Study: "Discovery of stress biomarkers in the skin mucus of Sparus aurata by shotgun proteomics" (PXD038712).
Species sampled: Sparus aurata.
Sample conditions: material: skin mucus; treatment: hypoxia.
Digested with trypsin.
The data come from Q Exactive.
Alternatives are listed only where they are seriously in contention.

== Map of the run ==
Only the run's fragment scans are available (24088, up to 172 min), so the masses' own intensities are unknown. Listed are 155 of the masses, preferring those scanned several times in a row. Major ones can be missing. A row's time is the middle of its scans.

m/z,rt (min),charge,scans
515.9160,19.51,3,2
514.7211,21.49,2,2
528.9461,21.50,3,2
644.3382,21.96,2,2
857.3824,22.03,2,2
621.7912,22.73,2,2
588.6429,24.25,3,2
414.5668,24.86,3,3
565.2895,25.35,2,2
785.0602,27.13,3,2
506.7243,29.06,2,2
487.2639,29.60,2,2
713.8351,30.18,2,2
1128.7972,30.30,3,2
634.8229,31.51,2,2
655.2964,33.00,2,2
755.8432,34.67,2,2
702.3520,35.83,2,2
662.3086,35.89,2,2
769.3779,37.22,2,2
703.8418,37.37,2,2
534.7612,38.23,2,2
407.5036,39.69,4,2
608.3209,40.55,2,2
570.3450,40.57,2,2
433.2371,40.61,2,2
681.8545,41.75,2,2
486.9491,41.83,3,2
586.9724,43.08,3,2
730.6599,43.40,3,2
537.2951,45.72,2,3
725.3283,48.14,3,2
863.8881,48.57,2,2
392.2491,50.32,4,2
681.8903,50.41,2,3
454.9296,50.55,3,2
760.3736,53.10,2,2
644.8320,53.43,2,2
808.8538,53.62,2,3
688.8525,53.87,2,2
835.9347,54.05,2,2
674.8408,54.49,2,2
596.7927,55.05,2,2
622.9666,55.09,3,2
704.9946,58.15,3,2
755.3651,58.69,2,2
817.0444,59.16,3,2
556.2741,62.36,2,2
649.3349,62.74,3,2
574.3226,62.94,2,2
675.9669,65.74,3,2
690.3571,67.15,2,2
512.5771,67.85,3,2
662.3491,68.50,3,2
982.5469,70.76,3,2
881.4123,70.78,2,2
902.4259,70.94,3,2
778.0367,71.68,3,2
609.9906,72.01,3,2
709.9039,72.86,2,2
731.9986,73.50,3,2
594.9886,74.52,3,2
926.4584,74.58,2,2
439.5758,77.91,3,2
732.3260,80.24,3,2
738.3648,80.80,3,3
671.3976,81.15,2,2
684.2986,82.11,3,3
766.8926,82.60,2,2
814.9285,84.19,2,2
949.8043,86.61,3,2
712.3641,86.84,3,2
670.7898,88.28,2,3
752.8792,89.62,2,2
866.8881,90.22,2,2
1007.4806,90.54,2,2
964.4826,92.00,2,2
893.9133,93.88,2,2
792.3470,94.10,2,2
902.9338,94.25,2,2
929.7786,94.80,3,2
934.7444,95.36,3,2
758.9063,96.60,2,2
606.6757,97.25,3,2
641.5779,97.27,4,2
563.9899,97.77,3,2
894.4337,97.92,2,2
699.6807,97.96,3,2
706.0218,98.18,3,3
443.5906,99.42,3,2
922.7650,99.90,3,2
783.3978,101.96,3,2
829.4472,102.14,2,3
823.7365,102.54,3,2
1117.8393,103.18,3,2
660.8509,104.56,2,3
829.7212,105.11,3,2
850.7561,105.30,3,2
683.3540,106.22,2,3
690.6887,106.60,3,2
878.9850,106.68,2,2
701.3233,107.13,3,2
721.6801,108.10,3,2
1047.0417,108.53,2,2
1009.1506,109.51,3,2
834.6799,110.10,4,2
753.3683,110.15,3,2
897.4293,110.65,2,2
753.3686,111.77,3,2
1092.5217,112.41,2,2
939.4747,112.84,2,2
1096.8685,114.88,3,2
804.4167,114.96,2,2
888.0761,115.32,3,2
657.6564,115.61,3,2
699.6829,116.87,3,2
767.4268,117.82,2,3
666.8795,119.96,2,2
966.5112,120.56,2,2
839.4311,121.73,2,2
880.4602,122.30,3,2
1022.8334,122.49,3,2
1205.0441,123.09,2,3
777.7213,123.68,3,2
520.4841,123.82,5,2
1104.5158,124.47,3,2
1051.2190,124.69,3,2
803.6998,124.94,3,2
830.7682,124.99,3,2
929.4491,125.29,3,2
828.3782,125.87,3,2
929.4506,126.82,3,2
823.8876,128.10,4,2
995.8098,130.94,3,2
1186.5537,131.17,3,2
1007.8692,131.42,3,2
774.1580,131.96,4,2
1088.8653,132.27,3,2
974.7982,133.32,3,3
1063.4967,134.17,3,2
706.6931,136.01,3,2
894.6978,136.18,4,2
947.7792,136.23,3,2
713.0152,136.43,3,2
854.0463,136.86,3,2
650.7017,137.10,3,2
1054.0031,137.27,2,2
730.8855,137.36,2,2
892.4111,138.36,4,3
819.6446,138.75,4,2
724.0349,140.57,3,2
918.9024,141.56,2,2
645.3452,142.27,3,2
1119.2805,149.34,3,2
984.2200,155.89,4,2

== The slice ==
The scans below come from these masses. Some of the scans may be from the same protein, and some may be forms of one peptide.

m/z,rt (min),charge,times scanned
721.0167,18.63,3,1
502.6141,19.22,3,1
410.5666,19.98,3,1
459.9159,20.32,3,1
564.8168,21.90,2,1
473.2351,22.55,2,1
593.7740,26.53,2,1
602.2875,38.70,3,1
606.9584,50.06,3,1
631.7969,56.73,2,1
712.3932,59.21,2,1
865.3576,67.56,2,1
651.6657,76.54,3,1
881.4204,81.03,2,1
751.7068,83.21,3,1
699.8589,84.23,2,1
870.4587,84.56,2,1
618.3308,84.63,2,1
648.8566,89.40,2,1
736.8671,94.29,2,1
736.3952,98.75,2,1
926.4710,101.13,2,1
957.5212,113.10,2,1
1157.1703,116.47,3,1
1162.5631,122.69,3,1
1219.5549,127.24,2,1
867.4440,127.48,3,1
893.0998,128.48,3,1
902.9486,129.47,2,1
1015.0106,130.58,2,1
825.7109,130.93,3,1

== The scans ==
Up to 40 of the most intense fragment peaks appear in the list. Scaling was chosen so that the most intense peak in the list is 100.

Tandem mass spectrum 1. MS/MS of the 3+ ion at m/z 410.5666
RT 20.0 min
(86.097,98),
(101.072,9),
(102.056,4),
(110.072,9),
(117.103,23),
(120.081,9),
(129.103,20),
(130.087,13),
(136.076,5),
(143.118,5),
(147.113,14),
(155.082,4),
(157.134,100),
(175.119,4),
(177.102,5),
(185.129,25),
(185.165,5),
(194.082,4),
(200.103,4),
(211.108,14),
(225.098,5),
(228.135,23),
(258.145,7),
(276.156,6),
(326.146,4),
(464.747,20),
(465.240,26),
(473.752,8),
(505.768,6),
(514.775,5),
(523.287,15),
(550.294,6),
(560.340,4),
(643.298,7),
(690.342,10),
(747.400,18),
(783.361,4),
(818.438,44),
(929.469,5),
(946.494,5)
Top candidate: AIVQASVREEK (0.99)
From: Aminoacyl tRNA synthetase complex interacting multifunctional protein 1a (AIMP1, A0A671WZG6)
What each peak is:
ion	m/z
imm(L/I)	86.097
imm(Q)	101.072
imm(E)	102.056
y1-H2O+	129.103
y1-NH3+	130.087
y1+	147.113
a2+	157.134
b2+	185.129
internal-QA	200.103
internal-VQ	228.135
y2-H2O+	258.145
y2+	276.156
y8-H2O++	464.747
y8-NH3++	465.240
y8++	473.752
y9-NH3++	514.775
y9++	523.287
y6+	747.400
y7+	818.438
y8-NH3+	929.469
y8+	946.494

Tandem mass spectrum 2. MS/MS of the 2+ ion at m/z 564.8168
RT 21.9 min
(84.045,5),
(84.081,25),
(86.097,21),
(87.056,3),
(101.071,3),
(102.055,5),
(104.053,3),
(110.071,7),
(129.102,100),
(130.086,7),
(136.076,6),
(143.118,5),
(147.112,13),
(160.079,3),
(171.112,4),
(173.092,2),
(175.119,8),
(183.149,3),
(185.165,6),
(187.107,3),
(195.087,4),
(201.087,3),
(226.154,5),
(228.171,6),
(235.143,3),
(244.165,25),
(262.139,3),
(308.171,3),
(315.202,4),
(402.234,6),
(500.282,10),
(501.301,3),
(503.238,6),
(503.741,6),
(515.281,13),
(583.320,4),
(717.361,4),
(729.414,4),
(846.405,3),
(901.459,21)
Top candidate: VKGDIDVSAPK (0.99)
From: AHNAK nucleoprotein (AHNAK, A0A671VWS5)
What each peak is:
ion	m/z
imm(K-NH3)	84.081
imm(L/I)	86.097
y1-H2O+	129.102
y1-NH3+	130.086
y1+	147.112
y2-H2O+	226.154
b2+	228.171
y2+	244.165
y3+	315.202
y4+	402.234
y5+	501.301
y10++	515.281
y7+	729.414
y9+	901.459

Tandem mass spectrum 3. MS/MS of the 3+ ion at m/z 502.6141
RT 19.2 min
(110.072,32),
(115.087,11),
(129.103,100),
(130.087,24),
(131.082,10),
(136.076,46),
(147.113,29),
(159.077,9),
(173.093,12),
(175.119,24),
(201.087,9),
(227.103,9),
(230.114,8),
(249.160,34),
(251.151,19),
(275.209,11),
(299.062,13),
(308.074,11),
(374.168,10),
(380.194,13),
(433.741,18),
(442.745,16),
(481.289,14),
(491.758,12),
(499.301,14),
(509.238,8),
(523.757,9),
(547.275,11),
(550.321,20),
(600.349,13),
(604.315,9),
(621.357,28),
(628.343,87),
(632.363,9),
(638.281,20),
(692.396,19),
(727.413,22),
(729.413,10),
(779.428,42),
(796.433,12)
Top candidate: RLAASEVSAASSTKK (0.99)
From: Echinoderm microtubule-associated protein-like 4 (LOC115597163, A0A671XS99)
What each peak is:
ion	m/z
y1-H2O+	129.103
y1-NH3+	130.087
y1+	147.113
internal-AAS	230.114
y2+	275.209
b5-H2O+	481.289
b5+	499.301
y5+	550.321
a6+	600.349
y6+	621.357
b6+	628.343
y7+	692.396
b7+	727.413
y8+	779.428
b8-H2O+	796.433

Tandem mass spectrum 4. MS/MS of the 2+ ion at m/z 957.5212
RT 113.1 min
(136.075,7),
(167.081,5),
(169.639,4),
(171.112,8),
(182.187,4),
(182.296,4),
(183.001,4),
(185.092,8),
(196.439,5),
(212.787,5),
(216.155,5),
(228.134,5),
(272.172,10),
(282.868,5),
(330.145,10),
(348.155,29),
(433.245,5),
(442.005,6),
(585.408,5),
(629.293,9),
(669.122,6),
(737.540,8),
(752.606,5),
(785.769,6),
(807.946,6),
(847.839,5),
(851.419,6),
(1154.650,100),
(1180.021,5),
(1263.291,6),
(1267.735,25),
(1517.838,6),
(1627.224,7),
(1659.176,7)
Top candidate: LGEPSYLPTQQDILLAR (0.90)
From: G protein subunit alpha 13 (GNA13, A0A671X8G0)
What each peak is:
ion	m/z
imm(Y)	136.075
internal-PS-H2O	167.081
b2+	171.112
internal-PS	185.092
internal-PSY-H2O	330.145
internal-PSY	348.155
y5+	585.408
b6-H2O+	629.293
y14++	807.946
y10+	1154.650
y11+	1267.735
y13+	1517.838

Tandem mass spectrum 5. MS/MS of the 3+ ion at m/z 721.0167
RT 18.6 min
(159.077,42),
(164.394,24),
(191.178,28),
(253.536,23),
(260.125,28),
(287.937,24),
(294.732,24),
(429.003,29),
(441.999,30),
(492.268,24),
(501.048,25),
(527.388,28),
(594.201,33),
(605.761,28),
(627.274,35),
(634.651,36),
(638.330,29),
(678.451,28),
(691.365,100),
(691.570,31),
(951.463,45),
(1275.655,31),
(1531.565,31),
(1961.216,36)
Top candidate: SATPASQQN[Deamidated]GPGSTGKPATSTSK (0.55)
From: THO complex subunit 2 (THOC2, A0A671YRM5), if the peptide is right
What each peak is:
ion	m/z
b2+	159.077
b3+	260.125
internal-PASQQN[Deamidated]	627.274
y20+++	634.651
y14++	638.330
y7+	691.365
y20++	951.463
y14+	1275.655

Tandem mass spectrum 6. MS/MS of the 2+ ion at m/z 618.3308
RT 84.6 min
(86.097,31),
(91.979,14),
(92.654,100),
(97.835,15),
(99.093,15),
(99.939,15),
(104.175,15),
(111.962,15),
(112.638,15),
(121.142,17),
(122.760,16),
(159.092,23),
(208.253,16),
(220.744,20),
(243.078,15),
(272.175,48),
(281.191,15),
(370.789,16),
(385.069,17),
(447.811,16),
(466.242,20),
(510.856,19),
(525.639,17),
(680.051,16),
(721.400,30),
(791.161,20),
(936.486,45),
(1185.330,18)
Top candidate: WIQSGVVSFGR (0.90)
From: Zgc:100868 (A0A671XQY2)
What each peak is:
ion	m/z
imm(L/I)	86.097
imm(W)	159.092
a2+	272.175
y4+	466.242
y7+	721.400
y9+	936.486

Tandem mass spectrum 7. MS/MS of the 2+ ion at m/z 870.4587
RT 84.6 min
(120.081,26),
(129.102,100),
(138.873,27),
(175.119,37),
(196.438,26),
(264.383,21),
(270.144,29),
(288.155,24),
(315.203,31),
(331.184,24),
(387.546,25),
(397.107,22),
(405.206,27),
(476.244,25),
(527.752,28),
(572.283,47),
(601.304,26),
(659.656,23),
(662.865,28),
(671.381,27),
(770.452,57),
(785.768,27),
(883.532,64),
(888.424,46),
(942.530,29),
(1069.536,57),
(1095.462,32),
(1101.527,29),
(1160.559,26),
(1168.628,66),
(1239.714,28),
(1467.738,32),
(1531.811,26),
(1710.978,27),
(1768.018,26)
Top candidate: [Acetyl]-MIERPETAVPSIAQR (0.90)
From: Septin (LOC115586257, A0A671WH03)
What each peak is:
ion	m/z
y1+	175.119
b4+	572.283
y12++	662.865
y6+	671.381
y7+	770.452
y9+	942.530
b9+	1069.536
y11+	1168.628

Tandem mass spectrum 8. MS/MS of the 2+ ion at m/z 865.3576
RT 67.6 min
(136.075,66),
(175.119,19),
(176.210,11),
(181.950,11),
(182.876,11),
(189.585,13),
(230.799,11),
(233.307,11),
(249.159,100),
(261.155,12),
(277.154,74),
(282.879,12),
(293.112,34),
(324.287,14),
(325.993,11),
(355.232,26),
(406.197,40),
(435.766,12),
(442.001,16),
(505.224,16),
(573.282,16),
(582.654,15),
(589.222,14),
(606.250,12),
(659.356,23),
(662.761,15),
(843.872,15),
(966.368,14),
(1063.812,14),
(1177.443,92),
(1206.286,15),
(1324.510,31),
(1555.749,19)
Top candidate: IYEFPDTEDDEDNK (0.90)
From: Septin (LOC115586257, A0A671WH03)
What each peak is:
ion	m/z
imm(Y)	136.075
a2+	249.159
y2+	261.155
b2+	277.154
internal-YE	293.112
b3+	406.197
y4+	505.224
y10++	589.222
y11++	662.761
y10+	1177.443
y11+	1324.510

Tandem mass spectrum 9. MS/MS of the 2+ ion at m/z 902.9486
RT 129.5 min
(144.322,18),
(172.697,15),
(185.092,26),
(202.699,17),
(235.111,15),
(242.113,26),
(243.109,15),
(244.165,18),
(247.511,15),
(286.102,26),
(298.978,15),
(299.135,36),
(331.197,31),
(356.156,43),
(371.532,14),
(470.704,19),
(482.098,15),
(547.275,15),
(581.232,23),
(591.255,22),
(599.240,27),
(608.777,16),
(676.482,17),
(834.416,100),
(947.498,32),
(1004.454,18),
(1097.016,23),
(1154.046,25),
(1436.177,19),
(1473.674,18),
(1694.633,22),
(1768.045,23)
Top candidate: [Acetyl]-AAGGGSSSLQLPC[Carbamidomethyl]VFSPK (0.90)
From: WD repeat domain 43 (WDR43, A0A671XUM5)
What each peak is:
ion	m/z
b2+	185.092
b3+	242.113
internal-AGGG	243.109
y2+	244.165
b4+	299.135
y3+	331.197
b5+	356.156
internal-PC[Carbamidomethyl]VFS	591.255
b8-H2O+	599.240
y7+	834.416
y8+	947.498

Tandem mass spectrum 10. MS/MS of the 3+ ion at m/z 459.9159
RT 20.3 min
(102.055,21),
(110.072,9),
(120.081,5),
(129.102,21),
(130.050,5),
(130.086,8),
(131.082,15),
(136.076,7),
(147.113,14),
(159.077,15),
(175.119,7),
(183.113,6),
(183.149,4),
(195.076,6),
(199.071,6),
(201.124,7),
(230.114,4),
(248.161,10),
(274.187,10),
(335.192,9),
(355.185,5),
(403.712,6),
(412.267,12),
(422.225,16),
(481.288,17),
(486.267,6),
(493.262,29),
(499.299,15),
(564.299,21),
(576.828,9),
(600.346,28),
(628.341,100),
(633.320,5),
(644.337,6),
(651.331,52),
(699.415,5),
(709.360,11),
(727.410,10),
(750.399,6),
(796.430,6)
Compared with scan 3, the neutral mass is about 128.09 Da lighter. Recurring here: scan 3's b5+, b6+, b7+ and y1+. Moved by the same mass: that scan's y5+ to 422.225 (y4+ here), y6+ to 493.262 (y5+ here), y7+ to 564.299 (y6+ here), y8+ to 651.331 (y7+ here).
Top candidate: RLAASEVSAASSTK (0.99)
From: Echinoderm microtubule-associated protein-like 4 (LOC115597163, A0A671XS99)
What each peak is:
ion	m/z
imm(E)	102.055
y1-H2O+	129.102
y1-NH3+	130.086
internal-AS-CO	131.082
y1+	147.113
internal-AS	159.077
internal-AAS	230.114
y2+	248.161
y3+	335.192
b4+	412.267
y4+	422.225
b5-H2O+	481.288
y5+	493.262
b5+	499.299
y6+	564.299
a6+	600.346
b6+	628.341
y7-H2O+	633.320
y7+	651.331
a7+	699.415
b7+	727.410
y8+	750.399
b8-H2O+	796.430

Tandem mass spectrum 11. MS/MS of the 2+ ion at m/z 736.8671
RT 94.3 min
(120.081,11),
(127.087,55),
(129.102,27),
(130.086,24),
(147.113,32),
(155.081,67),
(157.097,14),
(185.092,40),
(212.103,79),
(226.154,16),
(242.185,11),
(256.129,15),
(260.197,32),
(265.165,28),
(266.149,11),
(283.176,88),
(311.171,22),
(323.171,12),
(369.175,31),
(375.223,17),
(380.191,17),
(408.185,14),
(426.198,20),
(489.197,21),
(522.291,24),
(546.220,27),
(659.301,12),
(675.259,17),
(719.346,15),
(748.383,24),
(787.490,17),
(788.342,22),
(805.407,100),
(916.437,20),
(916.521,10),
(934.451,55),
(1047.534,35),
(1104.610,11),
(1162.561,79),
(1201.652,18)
Top candidate: GPGVDIEGPEFDIK (0.99)
From: AHNAK nucleoprotein (AHNAK, A0A671VWS5)
What each peak is:
ion	m/z
imm(F)	120.081
a2+	127.087
y1-H2O+	129.102
y1-NH3+	130.086
y1+	147.113
b2+	155.081
internal-GV	157.097
b3+	212.103
y2-H2O+	242.185
y2+	260.197
a4+	283.176
b4+	311.171
internal-PGVD	369.175
y3+	375.223
b5-H2O+	408.185
b5+	426.198
internal-PEFD	489.197
y4+	522.291
y6+	748.383
y7+	805.407
y8-H2O+	916.437
y8+	934.451
y9+	1047.534
y10+	1162.561

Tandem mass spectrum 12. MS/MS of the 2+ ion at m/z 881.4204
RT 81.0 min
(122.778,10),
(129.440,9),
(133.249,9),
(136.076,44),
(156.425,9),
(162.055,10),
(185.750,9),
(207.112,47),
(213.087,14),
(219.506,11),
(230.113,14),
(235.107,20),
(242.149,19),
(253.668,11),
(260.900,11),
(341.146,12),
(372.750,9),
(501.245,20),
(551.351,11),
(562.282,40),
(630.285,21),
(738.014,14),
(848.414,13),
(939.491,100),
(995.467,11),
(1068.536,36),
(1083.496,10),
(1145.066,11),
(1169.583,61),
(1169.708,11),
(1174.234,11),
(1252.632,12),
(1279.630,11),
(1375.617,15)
Top candidate: AYETQTEPVLEYYR (0.90)
From: GTP:AMP phosphotransferase AK3, mitochondrial (AK3, A0A671WGQ8)
What each peak is:
ion	m/z
imm(Y)	136.076
a2+	207.112
internal-TQ	230.113
b2+	235.107
y3+	501.245
y4+	630.285
y7+	939.491
y8+	1068.536
y9+	1169.583
y10-H2O+	1279.630

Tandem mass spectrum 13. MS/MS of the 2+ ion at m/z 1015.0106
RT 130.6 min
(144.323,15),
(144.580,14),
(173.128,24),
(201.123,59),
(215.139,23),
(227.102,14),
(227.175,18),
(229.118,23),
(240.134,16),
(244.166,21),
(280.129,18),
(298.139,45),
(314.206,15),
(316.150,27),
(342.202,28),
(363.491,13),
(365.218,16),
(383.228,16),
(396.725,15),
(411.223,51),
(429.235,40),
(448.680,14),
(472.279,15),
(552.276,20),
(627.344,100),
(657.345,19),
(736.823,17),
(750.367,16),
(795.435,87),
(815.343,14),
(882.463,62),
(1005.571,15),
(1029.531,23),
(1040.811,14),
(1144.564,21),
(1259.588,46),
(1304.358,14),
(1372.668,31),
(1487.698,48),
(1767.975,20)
Top candidate: EVSLLDLDDFSPAPTNAPK (0.99)
From: AP-3 complex subunit beta (AP3B1, A0A671V2W2)
What each peak is:
ion	m/z
a2+	201.123
internal-LL	227.175
b2+	229.118
y2+	244.166
b3-H2O+	298.139
internal-SLL	314.206
b3+	316.150
internal-LLD	342.202
b4-H2O+	411.223
b4+	429.235
internal-PAPTNA	552.276
y6+	627.344
b6+	657.345
y8+	795.435
y9+	882.463
y10+	1029.531
y11+	1144.564
y12+	1259.588
y13+	1372.668
y14+	1487.698

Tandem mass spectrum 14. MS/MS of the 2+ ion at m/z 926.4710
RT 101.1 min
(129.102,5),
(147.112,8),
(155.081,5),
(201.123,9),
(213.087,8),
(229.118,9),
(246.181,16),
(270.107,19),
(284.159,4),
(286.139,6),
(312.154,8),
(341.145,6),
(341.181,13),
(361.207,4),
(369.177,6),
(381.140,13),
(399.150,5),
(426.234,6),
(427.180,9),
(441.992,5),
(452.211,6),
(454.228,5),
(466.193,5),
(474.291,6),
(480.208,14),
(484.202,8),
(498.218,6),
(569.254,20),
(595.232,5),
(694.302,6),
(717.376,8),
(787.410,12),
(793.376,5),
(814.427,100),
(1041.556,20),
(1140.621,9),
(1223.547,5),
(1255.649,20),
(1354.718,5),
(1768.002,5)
Top candidate: VEGPDVDVNLPGADIDVK (0.99)
From: AHNAK nucleoprotein (AHNAK, A0A671VWS5)
What each peak is:
ion	m/z
y1-H2O+	129.102
y1+	147.112
internal-GP	155.081
a2+	201.123
internal-PD	213.087
b2+	229.118
y2+	246.181
internal-GPD	270.107
b3+	286.139
internal-PDV	312.154
internal-PGAD	341.145
y3+	361.207
internal-GPDV	369.177
internal-EGPD	399.150
internal-PDVD	427.180
internal-PGADI	454.228
y4+	474.291
b5-H2O+	480.208
b5+	498.218
internal-PGADID	569.254
b7-H2O+	694.302
y7+	717.376
b8-H2O+	793.376
y8+	814.427
y10+	1041.556
y11+	1140.621
y12+	1255.649
y13+	1354.718

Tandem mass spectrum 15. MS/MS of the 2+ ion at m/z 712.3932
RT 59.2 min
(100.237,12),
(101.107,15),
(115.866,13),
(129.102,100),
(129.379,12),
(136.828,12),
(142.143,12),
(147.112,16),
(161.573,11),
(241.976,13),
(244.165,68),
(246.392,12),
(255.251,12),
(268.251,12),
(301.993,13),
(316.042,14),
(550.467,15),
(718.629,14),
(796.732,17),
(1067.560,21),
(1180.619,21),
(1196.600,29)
Top candidate: KVEGPDVDINLPK (0.90)
From: AHNAK nucleoprotein (AHNAK, A0A671VWS5)
What each peak is:
ion	m/z
a1+	101.107
y1-H2O+	129.102
y1+	147.112
y2+	244.165
y10+	1067.560
b11+	1180.619
y11+	1196.600

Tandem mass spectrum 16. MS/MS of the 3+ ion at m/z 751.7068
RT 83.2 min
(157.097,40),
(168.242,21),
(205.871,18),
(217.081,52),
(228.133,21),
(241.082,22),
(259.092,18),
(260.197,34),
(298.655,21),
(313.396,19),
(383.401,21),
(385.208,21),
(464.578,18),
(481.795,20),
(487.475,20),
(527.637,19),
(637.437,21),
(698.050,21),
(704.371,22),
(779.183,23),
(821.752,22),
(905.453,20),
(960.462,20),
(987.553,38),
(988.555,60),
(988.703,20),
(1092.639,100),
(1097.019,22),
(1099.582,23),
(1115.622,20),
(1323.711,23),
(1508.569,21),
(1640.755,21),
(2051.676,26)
Top candidate: SEVQEEVEC[Carbamidomethyl]APSPHLSLTLK (0.90)
From: E3 ubiquitin-protein ligase (HECTD1, A0A671UDV7)
What each peak is:
ion	m/z
b2+	217.081
y2+	260.197
y16++	905.453
y10+	1092.639
y12+	1323.711

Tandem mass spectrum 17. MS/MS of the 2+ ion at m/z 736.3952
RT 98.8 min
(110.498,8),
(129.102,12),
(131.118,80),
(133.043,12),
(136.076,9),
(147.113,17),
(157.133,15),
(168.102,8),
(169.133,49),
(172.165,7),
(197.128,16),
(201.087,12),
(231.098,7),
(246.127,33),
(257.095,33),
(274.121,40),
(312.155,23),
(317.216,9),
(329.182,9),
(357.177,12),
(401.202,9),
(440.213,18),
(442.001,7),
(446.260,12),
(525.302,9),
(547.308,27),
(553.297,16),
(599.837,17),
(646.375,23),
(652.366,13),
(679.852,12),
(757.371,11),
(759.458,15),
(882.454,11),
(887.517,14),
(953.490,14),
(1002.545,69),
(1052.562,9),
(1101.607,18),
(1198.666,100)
Top candidate: IC[Carbamidomethyl]PVDQLVTEAVK (0.99)
From: Enoyl-CoA hydratase, mitochondrial (ECH, M9P050)
What each peak is:
ion	m/z
y1-H2O+	129.102
imm(C(cam))	133.043
y1+	147.113
internal-PV-CO	169.133
internal-PV	197.128
internal-EA	201.087
internal-TE	231.098
a2+	246.127
b2+	274.121
internal-PVD	312.155
y3+	317.216
internal-DQL	357.177
internal-VTEA	401.202
internal-PVDQ	440.213
y4+	446.260
y5+	547.308
internal-PVDQL	553.297
y11++	599.837
y6+	646.375
internal-PVDQLV	652.366
y12++	679.852
y7+	759.458
y8+	887.517
y9+	1002.545
y10+	1101.607
y11+	1198.666

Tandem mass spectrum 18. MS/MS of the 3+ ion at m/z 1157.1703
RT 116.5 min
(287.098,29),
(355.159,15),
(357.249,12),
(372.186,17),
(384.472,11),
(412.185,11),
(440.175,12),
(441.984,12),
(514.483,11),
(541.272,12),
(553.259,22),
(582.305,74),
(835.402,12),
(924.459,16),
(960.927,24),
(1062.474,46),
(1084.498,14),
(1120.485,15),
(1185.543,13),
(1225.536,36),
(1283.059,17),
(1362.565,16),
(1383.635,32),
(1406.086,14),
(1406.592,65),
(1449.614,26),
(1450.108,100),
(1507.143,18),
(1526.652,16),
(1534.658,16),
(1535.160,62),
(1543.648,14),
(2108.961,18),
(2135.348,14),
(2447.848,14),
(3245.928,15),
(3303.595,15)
Top candidate: GDNLGLSSC[Carbamidomethyl]NPNDGFGRYC[Carbamidomethyl]PTTC[Carbamidomethyl]GVADYMLR selected as M+2 (0.85)
From: Fibrinogen gamma chain (FGG, A0A671YIN0)
What each peak is:
ion	m/z
b3+	287.098
b5-NH3+	440.175
b6-NH3+	553.259
y4+	582.305
y8+	924.459
y18++	1062.474
y9+	1084.498
y10+	1185.543
y21++	1225.536
y23++	1362.565
y12+	1383.635
y24++	1406.086
y24++ isotope	1406.592
y25++	1449.614
y25++ isotope	1450.108
y13-NH3+	1526.652
y27++	1534.658
y27++ isotope	1535.160

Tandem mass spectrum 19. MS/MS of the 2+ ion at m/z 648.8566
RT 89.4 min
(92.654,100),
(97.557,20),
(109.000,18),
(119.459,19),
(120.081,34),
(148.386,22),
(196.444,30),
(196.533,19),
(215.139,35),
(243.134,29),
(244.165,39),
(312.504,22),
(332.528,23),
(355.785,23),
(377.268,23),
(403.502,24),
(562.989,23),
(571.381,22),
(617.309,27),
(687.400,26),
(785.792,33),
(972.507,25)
Top candidate: LEGPDVDLTLPK (0.90)
From: AHNAK nucleoprotein (AHNAK, A0A671VWS5)
What each peak is:
ion	m/z
a2+	215.139
b2+	243.134
y2+	244.165
y5+	571.381

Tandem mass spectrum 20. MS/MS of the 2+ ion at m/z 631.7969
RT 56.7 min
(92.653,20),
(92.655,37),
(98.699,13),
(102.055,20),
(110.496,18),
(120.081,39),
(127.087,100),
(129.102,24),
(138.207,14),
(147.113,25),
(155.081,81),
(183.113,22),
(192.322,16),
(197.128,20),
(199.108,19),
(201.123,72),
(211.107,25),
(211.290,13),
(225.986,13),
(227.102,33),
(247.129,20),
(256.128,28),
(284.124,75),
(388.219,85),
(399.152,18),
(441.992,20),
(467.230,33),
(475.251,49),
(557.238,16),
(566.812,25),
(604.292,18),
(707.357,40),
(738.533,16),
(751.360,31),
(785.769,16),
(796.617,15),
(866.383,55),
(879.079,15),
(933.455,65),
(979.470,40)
Top candidate: GPEIDFESPSGK (0.99)
From: AHNAK nucleoprotein (AHNAK, A0A671VWS5)
What each peak is:
ion	m/z
imm(E)	102.055
imm(F)	120.081
a2+	127.087
y1-H2O+	129.102
y1+	147.113
b2+	155.081
internal-PE-CO	199.108
internal-PE	227.102
a3+	256.128
b3+	284.124
y4+	388.219
y5+	475.251
y6+	604.292
y7+	751.360
y8+	866.383
y9+	979.470

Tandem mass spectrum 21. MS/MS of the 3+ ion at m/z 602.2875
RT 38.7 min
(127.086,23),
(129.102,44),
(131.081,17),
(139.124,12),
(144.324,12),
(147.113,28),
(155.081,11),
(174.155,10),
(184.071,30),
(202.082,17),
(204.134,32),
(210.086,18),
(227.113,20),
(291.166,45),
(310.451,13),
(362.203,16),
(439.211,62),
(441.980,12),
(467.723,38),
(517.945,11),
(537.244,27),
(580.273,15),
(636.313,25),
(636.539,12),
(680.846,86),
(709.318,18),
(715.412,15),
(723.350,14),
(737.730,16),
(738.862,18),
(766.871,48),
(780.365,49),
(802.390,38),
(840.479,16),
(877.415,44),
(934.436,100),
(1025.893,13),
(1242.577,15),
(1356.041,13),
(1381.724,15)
Top candidate: GGSAGDLRGPEVEMSASGK (0.99)
From: AHNAK nucleoprotein (AHNAK, A0A671VWS5)
What each peak is:
ion	m/z
y1-H2O+	129.102
y1+	147.113
b3-H2O+	184.071
b3+	202.082
y2+	204.134
y3+	291.166
y4+	362.203
y11-H2O++	537.244
y6+	580.273
y13++	680.846
y7+	709.318
y15++	766.871
y16++	802.390

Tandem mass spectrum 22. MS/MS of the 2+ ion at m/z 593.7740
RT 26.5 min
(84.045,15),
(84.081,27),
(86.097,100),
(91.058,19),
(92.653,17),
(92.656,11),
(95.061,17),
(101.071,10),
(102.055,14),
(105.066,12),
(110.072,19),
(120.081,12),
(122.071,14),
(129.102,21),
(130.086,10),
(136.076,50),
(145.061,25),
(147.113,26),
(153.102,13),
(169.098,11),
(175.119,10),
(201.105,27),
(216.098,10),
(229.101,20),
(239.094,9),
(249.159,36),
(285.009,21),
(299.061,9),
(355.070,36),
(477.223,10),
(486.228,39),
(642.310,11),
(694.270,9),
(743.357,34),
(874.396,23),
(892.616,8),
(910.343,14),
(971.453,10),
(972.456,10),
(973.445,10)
Top candidate: SGAPMTSSSSFK (0.99)
From: Keratin 18b (LOC115584132, A0A671XAV3) (or a close relative)
What each peak is:
ion	m/z
imm(K-NH3)	84.081
imm(F)	120.081
y1-H2O+	129.102
y1-NH3+	130.086
b2+	145.061
y1+	147.113
b3+	216.098
y9-H2O++	477.223
y9++	486.228
y6+	642.310
y7+	743.357
y8+	874.396
y9+	971.453
y9+ isotope	972.456

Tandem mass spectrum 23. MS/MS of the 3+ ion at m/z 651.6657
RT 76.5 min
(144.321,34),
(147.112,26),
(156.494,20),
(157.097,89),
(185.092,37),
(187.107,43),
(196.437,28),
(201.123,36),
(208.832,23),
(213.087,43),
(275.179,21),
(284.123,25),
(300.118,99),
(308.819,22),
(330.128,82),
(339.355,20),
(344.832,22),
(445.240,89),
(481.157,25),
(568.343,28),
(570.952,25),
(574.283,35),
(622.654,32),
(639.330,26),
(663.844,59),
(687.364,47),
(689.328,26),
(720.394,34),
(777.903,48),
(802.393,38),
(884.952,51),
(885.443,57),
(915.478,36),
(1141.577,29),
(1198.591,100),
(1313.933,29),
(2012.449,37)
Top candidate: SPDVDIKGPELDIEGPSGK (0.99)
From: AHNAK nucleoprotein (AHNAK, A0A671VWS5)
What each peak is:
ion	m/z
y1+	147.112
a2+	157.097
b2+	185.092
y2-NH3+	187.107
internal-PD	213.087
internal-GPE	284.123
b3+	300.118
internal-DVD	330.128
y5+	445.240
y6+	574.283
y18+++	622.654
y13++	663.844
y7+	687.364
y14++	720.394
y15++	777.903
y8+	802.393
y17++	884.952
y9+	915.478
y11+	1141.577
y12+	1198.591

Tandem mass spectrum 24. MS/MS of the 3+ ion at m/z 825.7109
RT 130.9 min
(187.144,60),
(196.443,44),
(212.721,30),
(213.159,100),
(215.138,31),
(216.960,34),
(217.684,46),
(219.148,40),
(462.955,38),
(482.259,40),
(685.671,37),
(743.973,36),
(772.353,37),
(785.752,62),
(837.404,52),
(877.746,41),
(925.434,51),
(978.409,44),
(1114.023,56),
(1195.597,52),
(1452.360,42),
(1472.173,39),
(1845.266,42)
Top candidate: TLQEDFDELQFNASPEEFTSK (0.60)
From: E3 ubiquitin-protein ligase (HECTD1, A0A671UDV7), if the peptide is right
What each peak is:
ion	m/z
a2+	187.144
b2+	215.138
y4+	482.259
y7+	837.404
b8+	978.409

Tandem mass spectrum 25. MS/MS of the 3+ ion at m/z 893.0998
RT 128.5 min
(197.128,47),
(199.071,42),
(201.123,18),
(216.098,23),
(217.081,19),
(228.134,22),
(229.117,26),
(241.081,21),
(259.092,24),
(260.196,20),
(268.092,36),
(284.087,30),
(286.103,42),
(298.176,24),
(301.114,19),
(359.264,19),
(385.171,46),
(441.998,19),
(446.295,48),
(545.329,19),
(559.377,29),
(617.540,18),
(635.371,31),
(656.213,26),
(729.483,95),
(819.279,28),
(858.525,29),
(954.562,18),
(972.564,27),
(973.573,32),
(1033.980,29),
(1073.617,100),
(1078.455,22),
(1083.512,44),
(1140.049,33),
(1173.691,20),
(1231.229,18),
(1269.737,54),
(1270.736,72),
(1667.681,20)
Top candidate: GNEEENYQIDTDPVTNEGILSVIK (0.90)
From: Cadherin 26, tandem duplicate 1 (A0A671W4A9)
What each peak is:
ion	m/z
internal-PV	197.128
internal-DT-H2O	199.071
internal-VT	201.123
internal-TN	216.098
internal-DT	217.081
internal-ID	229.117
internal-EE-H2O	241.081
internal-EE	259.092
y2+	260.196
b3-NH3+	284.087
internal-PVT	298.176
b3+	301.114
y3+	359.264
y4+	446.295
y5+	559.377
y12++	635.371
b6-NH3+	656.213
y7+	729.483
b7-NH3+	819.279
y8+	858.525
y9-H2O+	954.562
y9+	972.564
y9+ isotope	973.573
y10+	1073.617
y12+	1269.737
y12+ isotope	1270.736

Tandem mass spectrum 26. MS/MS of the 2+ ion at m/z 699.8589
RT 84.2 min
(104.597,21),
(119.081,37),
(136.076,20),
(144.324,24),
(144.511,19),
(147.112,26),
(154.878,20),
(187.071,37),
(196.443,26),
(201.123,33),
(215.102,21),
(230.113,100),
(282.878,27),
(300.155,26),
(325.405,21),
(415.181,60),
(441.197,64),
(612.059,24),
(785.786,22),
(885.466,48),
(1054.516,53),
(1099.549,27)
Top candidate: ADIDVNAPDLDIK (0.90)
From: AHNAK nucleoprotein (AHNAK, A0A671VWS5)
What each peak is:
ion	m/z
y1+	147.112
b2+	187.071
b3+	300.155
b4+	415.181
internal-PDLD	441.197
y8+	885.466
y10+	1099.549

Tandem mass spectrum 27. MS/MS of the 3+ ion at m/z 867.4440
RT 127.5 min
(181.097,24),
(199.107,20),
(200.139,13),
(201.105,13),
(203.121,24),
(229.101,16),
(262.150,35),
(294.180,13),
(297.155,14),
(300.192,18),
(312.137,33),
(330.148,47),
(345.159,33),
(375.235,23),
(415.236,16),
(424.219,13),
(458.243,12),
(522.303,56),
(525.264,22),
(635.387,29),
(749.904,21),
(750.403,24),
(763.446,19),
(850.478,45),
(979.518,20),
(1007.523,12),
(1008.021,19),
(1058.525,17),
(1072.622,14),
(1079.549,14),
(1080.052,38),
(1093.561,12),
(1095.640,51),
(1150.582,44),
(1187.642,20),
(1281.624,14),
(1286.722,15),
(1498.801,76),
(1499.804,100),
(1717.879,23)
Top candidate: MPTISGPSLSMPDVDFNLRGPQLK (0.90)
From: AHNAK nucleoprotein (AHNAK, A0A671VWS5)
What each peak is:
ion	m/z
a2+	201.105
b2+	229.101
b3-H2O+	312.137
b3+	330.148
y13++	749.904
y13++ isotope	750.403
y18++	1007.523
y18++ isotope	1008.021
y9+	1072.622
y20++	1079.549
y10+	1187.642
y11+	1286.722
y13+	1498.801
y13+ isotope	1499.804
Likely also present: MVNISEQFGPTDMGNESQIFISR [z=3] - y2+ 262.150, b3+ 345.159, y3+ 375.235, b4+ 458.243, y4+ 522.303, y5+ 635.387, y6+ 763.446, y7+ 850.478, y8+ 979.518, y9+ 1093.561, y10+ 1150.582, y11+ 1281.624

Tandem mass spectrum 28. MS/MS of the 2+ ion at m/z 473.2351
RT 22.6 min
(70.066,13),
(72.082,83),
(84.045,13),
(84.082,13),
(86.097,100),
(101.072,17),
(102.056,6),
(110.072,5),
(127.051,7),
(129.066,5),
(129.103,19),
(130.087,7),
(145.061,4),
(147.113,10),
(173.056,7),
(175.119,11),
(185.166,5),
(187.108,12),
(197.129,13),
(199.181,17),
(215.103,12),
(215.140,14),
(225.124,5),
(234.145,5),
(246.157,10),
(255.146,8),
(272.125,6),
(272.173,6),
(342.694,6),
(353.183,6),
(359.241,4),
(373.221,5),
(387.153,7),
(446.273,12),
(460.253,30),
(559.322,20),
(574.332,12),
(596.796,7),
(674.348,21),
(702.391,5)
Top candidate: GDVDVSTPR (0.99)
From: AHNAK nucleoprotein (AHNAK, A0A671VWS5)
What each peak is:
ion	m/z
imm(P)	70.066
imm(V)	72.082
a2+	145.061
b2+	173.056
y1+	175.119
y2-NH3+	255.146
b3+	272.125
y2+	272.173
y3+	373.221
b4+	387.153
y4+	460.253
y5+	559.322
y6+	674.348

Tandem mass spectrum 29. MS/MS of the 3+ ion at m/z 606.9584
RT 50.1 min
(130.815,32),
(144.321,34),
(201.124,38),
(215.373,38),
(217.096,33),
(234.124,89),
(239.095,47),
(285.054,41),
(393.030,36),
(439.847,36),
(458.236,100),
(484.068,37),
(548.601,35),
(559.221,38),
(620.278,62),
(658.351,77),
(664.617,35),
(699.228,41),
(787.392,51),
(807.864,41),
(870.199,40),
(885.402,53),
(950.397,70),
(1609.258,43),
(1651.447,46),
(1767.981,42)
Top candidate: EGRLEENGFEVTPGER (0.90)
From: Ubiquitin associated protein 2b (LOC115581831, A0A671VN86)
What each peak is:
ion	m/z
y4+	458.236
y6+	658.351
y7+	787.392
b8+	885.402

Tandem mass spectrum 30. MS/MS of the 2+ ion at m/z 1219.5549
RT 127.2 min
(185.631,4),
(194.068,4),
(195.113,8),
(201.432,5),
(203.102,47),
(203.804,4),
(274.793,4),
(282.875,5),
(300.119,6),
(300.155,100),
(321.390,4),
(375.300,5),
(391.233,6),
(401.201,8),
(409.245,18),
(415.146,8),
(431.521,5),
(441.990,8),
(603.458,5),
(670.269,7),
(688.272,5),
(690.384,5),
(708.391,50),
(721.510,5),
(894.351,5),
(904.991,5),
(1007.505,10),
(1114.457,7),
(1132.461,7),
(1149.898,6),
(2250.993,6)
Top candidate: DSLEPSDDTATPSDEGLPPLTPPS (0.60)
From: Echinoderm microtubule-associated protein-like 4 (LOC115597163, A0A671XS99), if the peptide is right
What each peak is:
ion	m/z
internal-PP	195.113
y2+	203.102
internal-PSD	300.119
y3+	300.155
y4+	401.201
internal-PPLT	409.245
internal-PSDD	415.146
y7-H2O+	690.384
y7+	708.391
b11-H2O+	1114.457
b11+	1132.461

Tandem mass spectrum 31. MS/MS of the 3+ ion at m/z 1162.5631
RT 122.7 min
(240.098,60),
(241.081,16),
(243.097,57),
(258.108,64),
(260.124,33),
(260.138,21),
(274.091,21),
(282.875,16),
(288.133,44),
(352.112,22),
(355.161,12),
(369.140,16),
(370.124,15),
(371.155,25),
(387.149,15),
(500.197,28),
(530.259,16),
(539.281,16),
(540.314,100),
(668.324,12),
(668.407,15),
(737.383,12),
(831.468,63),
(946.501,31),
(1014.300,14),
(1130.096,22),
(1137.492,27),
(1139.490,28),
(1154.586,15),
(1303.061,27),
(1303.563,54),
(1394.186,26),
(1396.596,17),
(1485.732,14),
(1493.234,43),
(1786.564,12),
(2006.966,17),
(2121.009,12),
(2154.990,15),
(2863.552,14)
Top candidate: unknown

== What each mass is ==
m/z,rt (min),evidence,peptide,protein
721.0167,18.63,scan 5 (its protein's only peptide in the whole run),SATPASQQN[Deamidated]GPGSTGKPATSTSK (uncertain),"THOC2, if the peptide is right (rests on one peptide)"
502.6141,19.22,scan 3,RLAASEVSAASSTKK,Echinoderm microtubule-associated protein-like 4 (A0A671XS99)
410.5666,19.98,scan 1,AIVQASVREEK,AIMP1
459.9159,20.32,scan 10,RLAASEVSAASSTK,Echinoderm microtubule-associated protein-like 4 (A0A671XS99)
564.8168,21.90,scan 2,VKGDIDVSAPK,AHNAK
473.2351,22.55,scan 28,GDVDVSTPR,AHNAK
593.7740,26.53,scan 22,SGAPMTSSSSFK,Keratin 18b (A0A671XAV3) (or a close relative)
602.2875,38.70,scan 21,GGSAGDLRGPEVEMSASGK,AHNAK
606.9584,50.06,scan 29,EGRLEENGFEVTPGER,Ubiquitin associated protein 2b (A0A671VN86)
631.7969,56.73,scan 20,GPEIDFESPSGK,AHNAK
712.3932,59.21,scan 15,KVEGPDVDINLPK,AHNAK
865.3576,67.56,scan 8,IYEFPDTEDDEDNK,Septin (A0A671WH03)
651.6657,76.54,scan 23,SPDVDIKGPELDIEGPSGK,AHNAK
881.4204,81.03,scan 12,AYETQTEPVLEYYR,AK3
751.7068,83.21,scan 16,SEVQEEVEC[Carbamidomethyl]APSPHLSLTLK,HECTD1
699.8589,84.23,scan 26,ADIDVNAPDLDIK,AHNAK
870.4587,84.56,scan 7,[Acetyl]-MIERPETAVPSIAQR,Septin (A0A671WH03)
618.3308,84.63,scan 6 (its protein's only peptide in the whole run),WIQSGVVSFGR,Zgc:100868 (A0A671XQY2) (rests on one peptide)
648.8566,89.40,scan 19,LEGPDVDLTLPK,AHNAK
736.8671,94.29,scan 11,GPGVDIEGPEFDIK,AHNAK
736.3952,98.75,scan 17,IC[Carbamidomethyl]PVDQLVTEAVK,ECH
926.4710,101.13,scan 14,VEGPDVDVNLPGADIDVK,AHNAK
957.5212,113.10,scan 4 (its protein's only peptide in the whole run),LGEPSYLPTQQDILLAR,GNA13 (rests on one peptide)
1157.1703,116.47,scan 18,GDNLGLSSC[Carbamidomethyl]NPNDGFGRYC[Carbamidomethyl]PTTC[Carbamidomethyl]GVADYMLR selected as M+2,FGG
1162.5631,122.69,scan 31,unassigned,-
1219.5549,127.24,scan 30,DSLEPSDDTATPSDEGLPPLTPPS (uncertain),"Echinoderm microtubule-associated protein-like 4 (A0A671XS99), if the peptide is right"
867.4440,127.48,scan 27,MPTISGPSLSMPDVDFNLRGPQLK,AHNAK
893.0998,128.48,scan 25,GNEEENYQIDTDPVTNEGILSVIK,"Cadherin 26, tandem duplicate 1 (A0A671W4A9)"
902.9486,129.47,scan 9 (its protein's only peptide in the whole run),[Acetyl]-AAGGGSSSLQLPC[Carbamidomethyl]VFSPK,WDR43 (rests on one peptide)
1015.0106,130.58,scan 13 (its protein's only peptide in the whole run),EVSLLDLDDFSPAPTNAPK,AP3B1 (rests on one peptide)
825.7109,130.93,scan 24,TLQEDFDELQFNASPEEFTSK (uncertain),"HECTD1, if the peptide is right"

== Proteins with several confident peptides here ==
- Scans 2, 11, 14, 15, 19, 20, 21, 23, 26, 27 and 28: 11 peptides of AHNAK nucleoprotein (AHNAK, A0A671VWS5). These scans cover residues 3871-3888, 4121-4133, 4848-4859, 5025-5038, 5079-5097, 5224-5256, 5301-5313, 5358-5368, 5941-5952 and 6410-6428 of its 6582 residues.
- Scans 3 and 10: 2 peptides of Echinoderm microtubule-associated protein-like 4 (LOC115597163, A0A671XS99). These scans cover residues 51-65 of its 997 residues. Scan 30 may belong here too.
- Scans 7 and 8: 2 peptides of Septin (LOC115586257, A0A671WH03). These scans cover residues 1-15 and 212-225 of its 433 residues.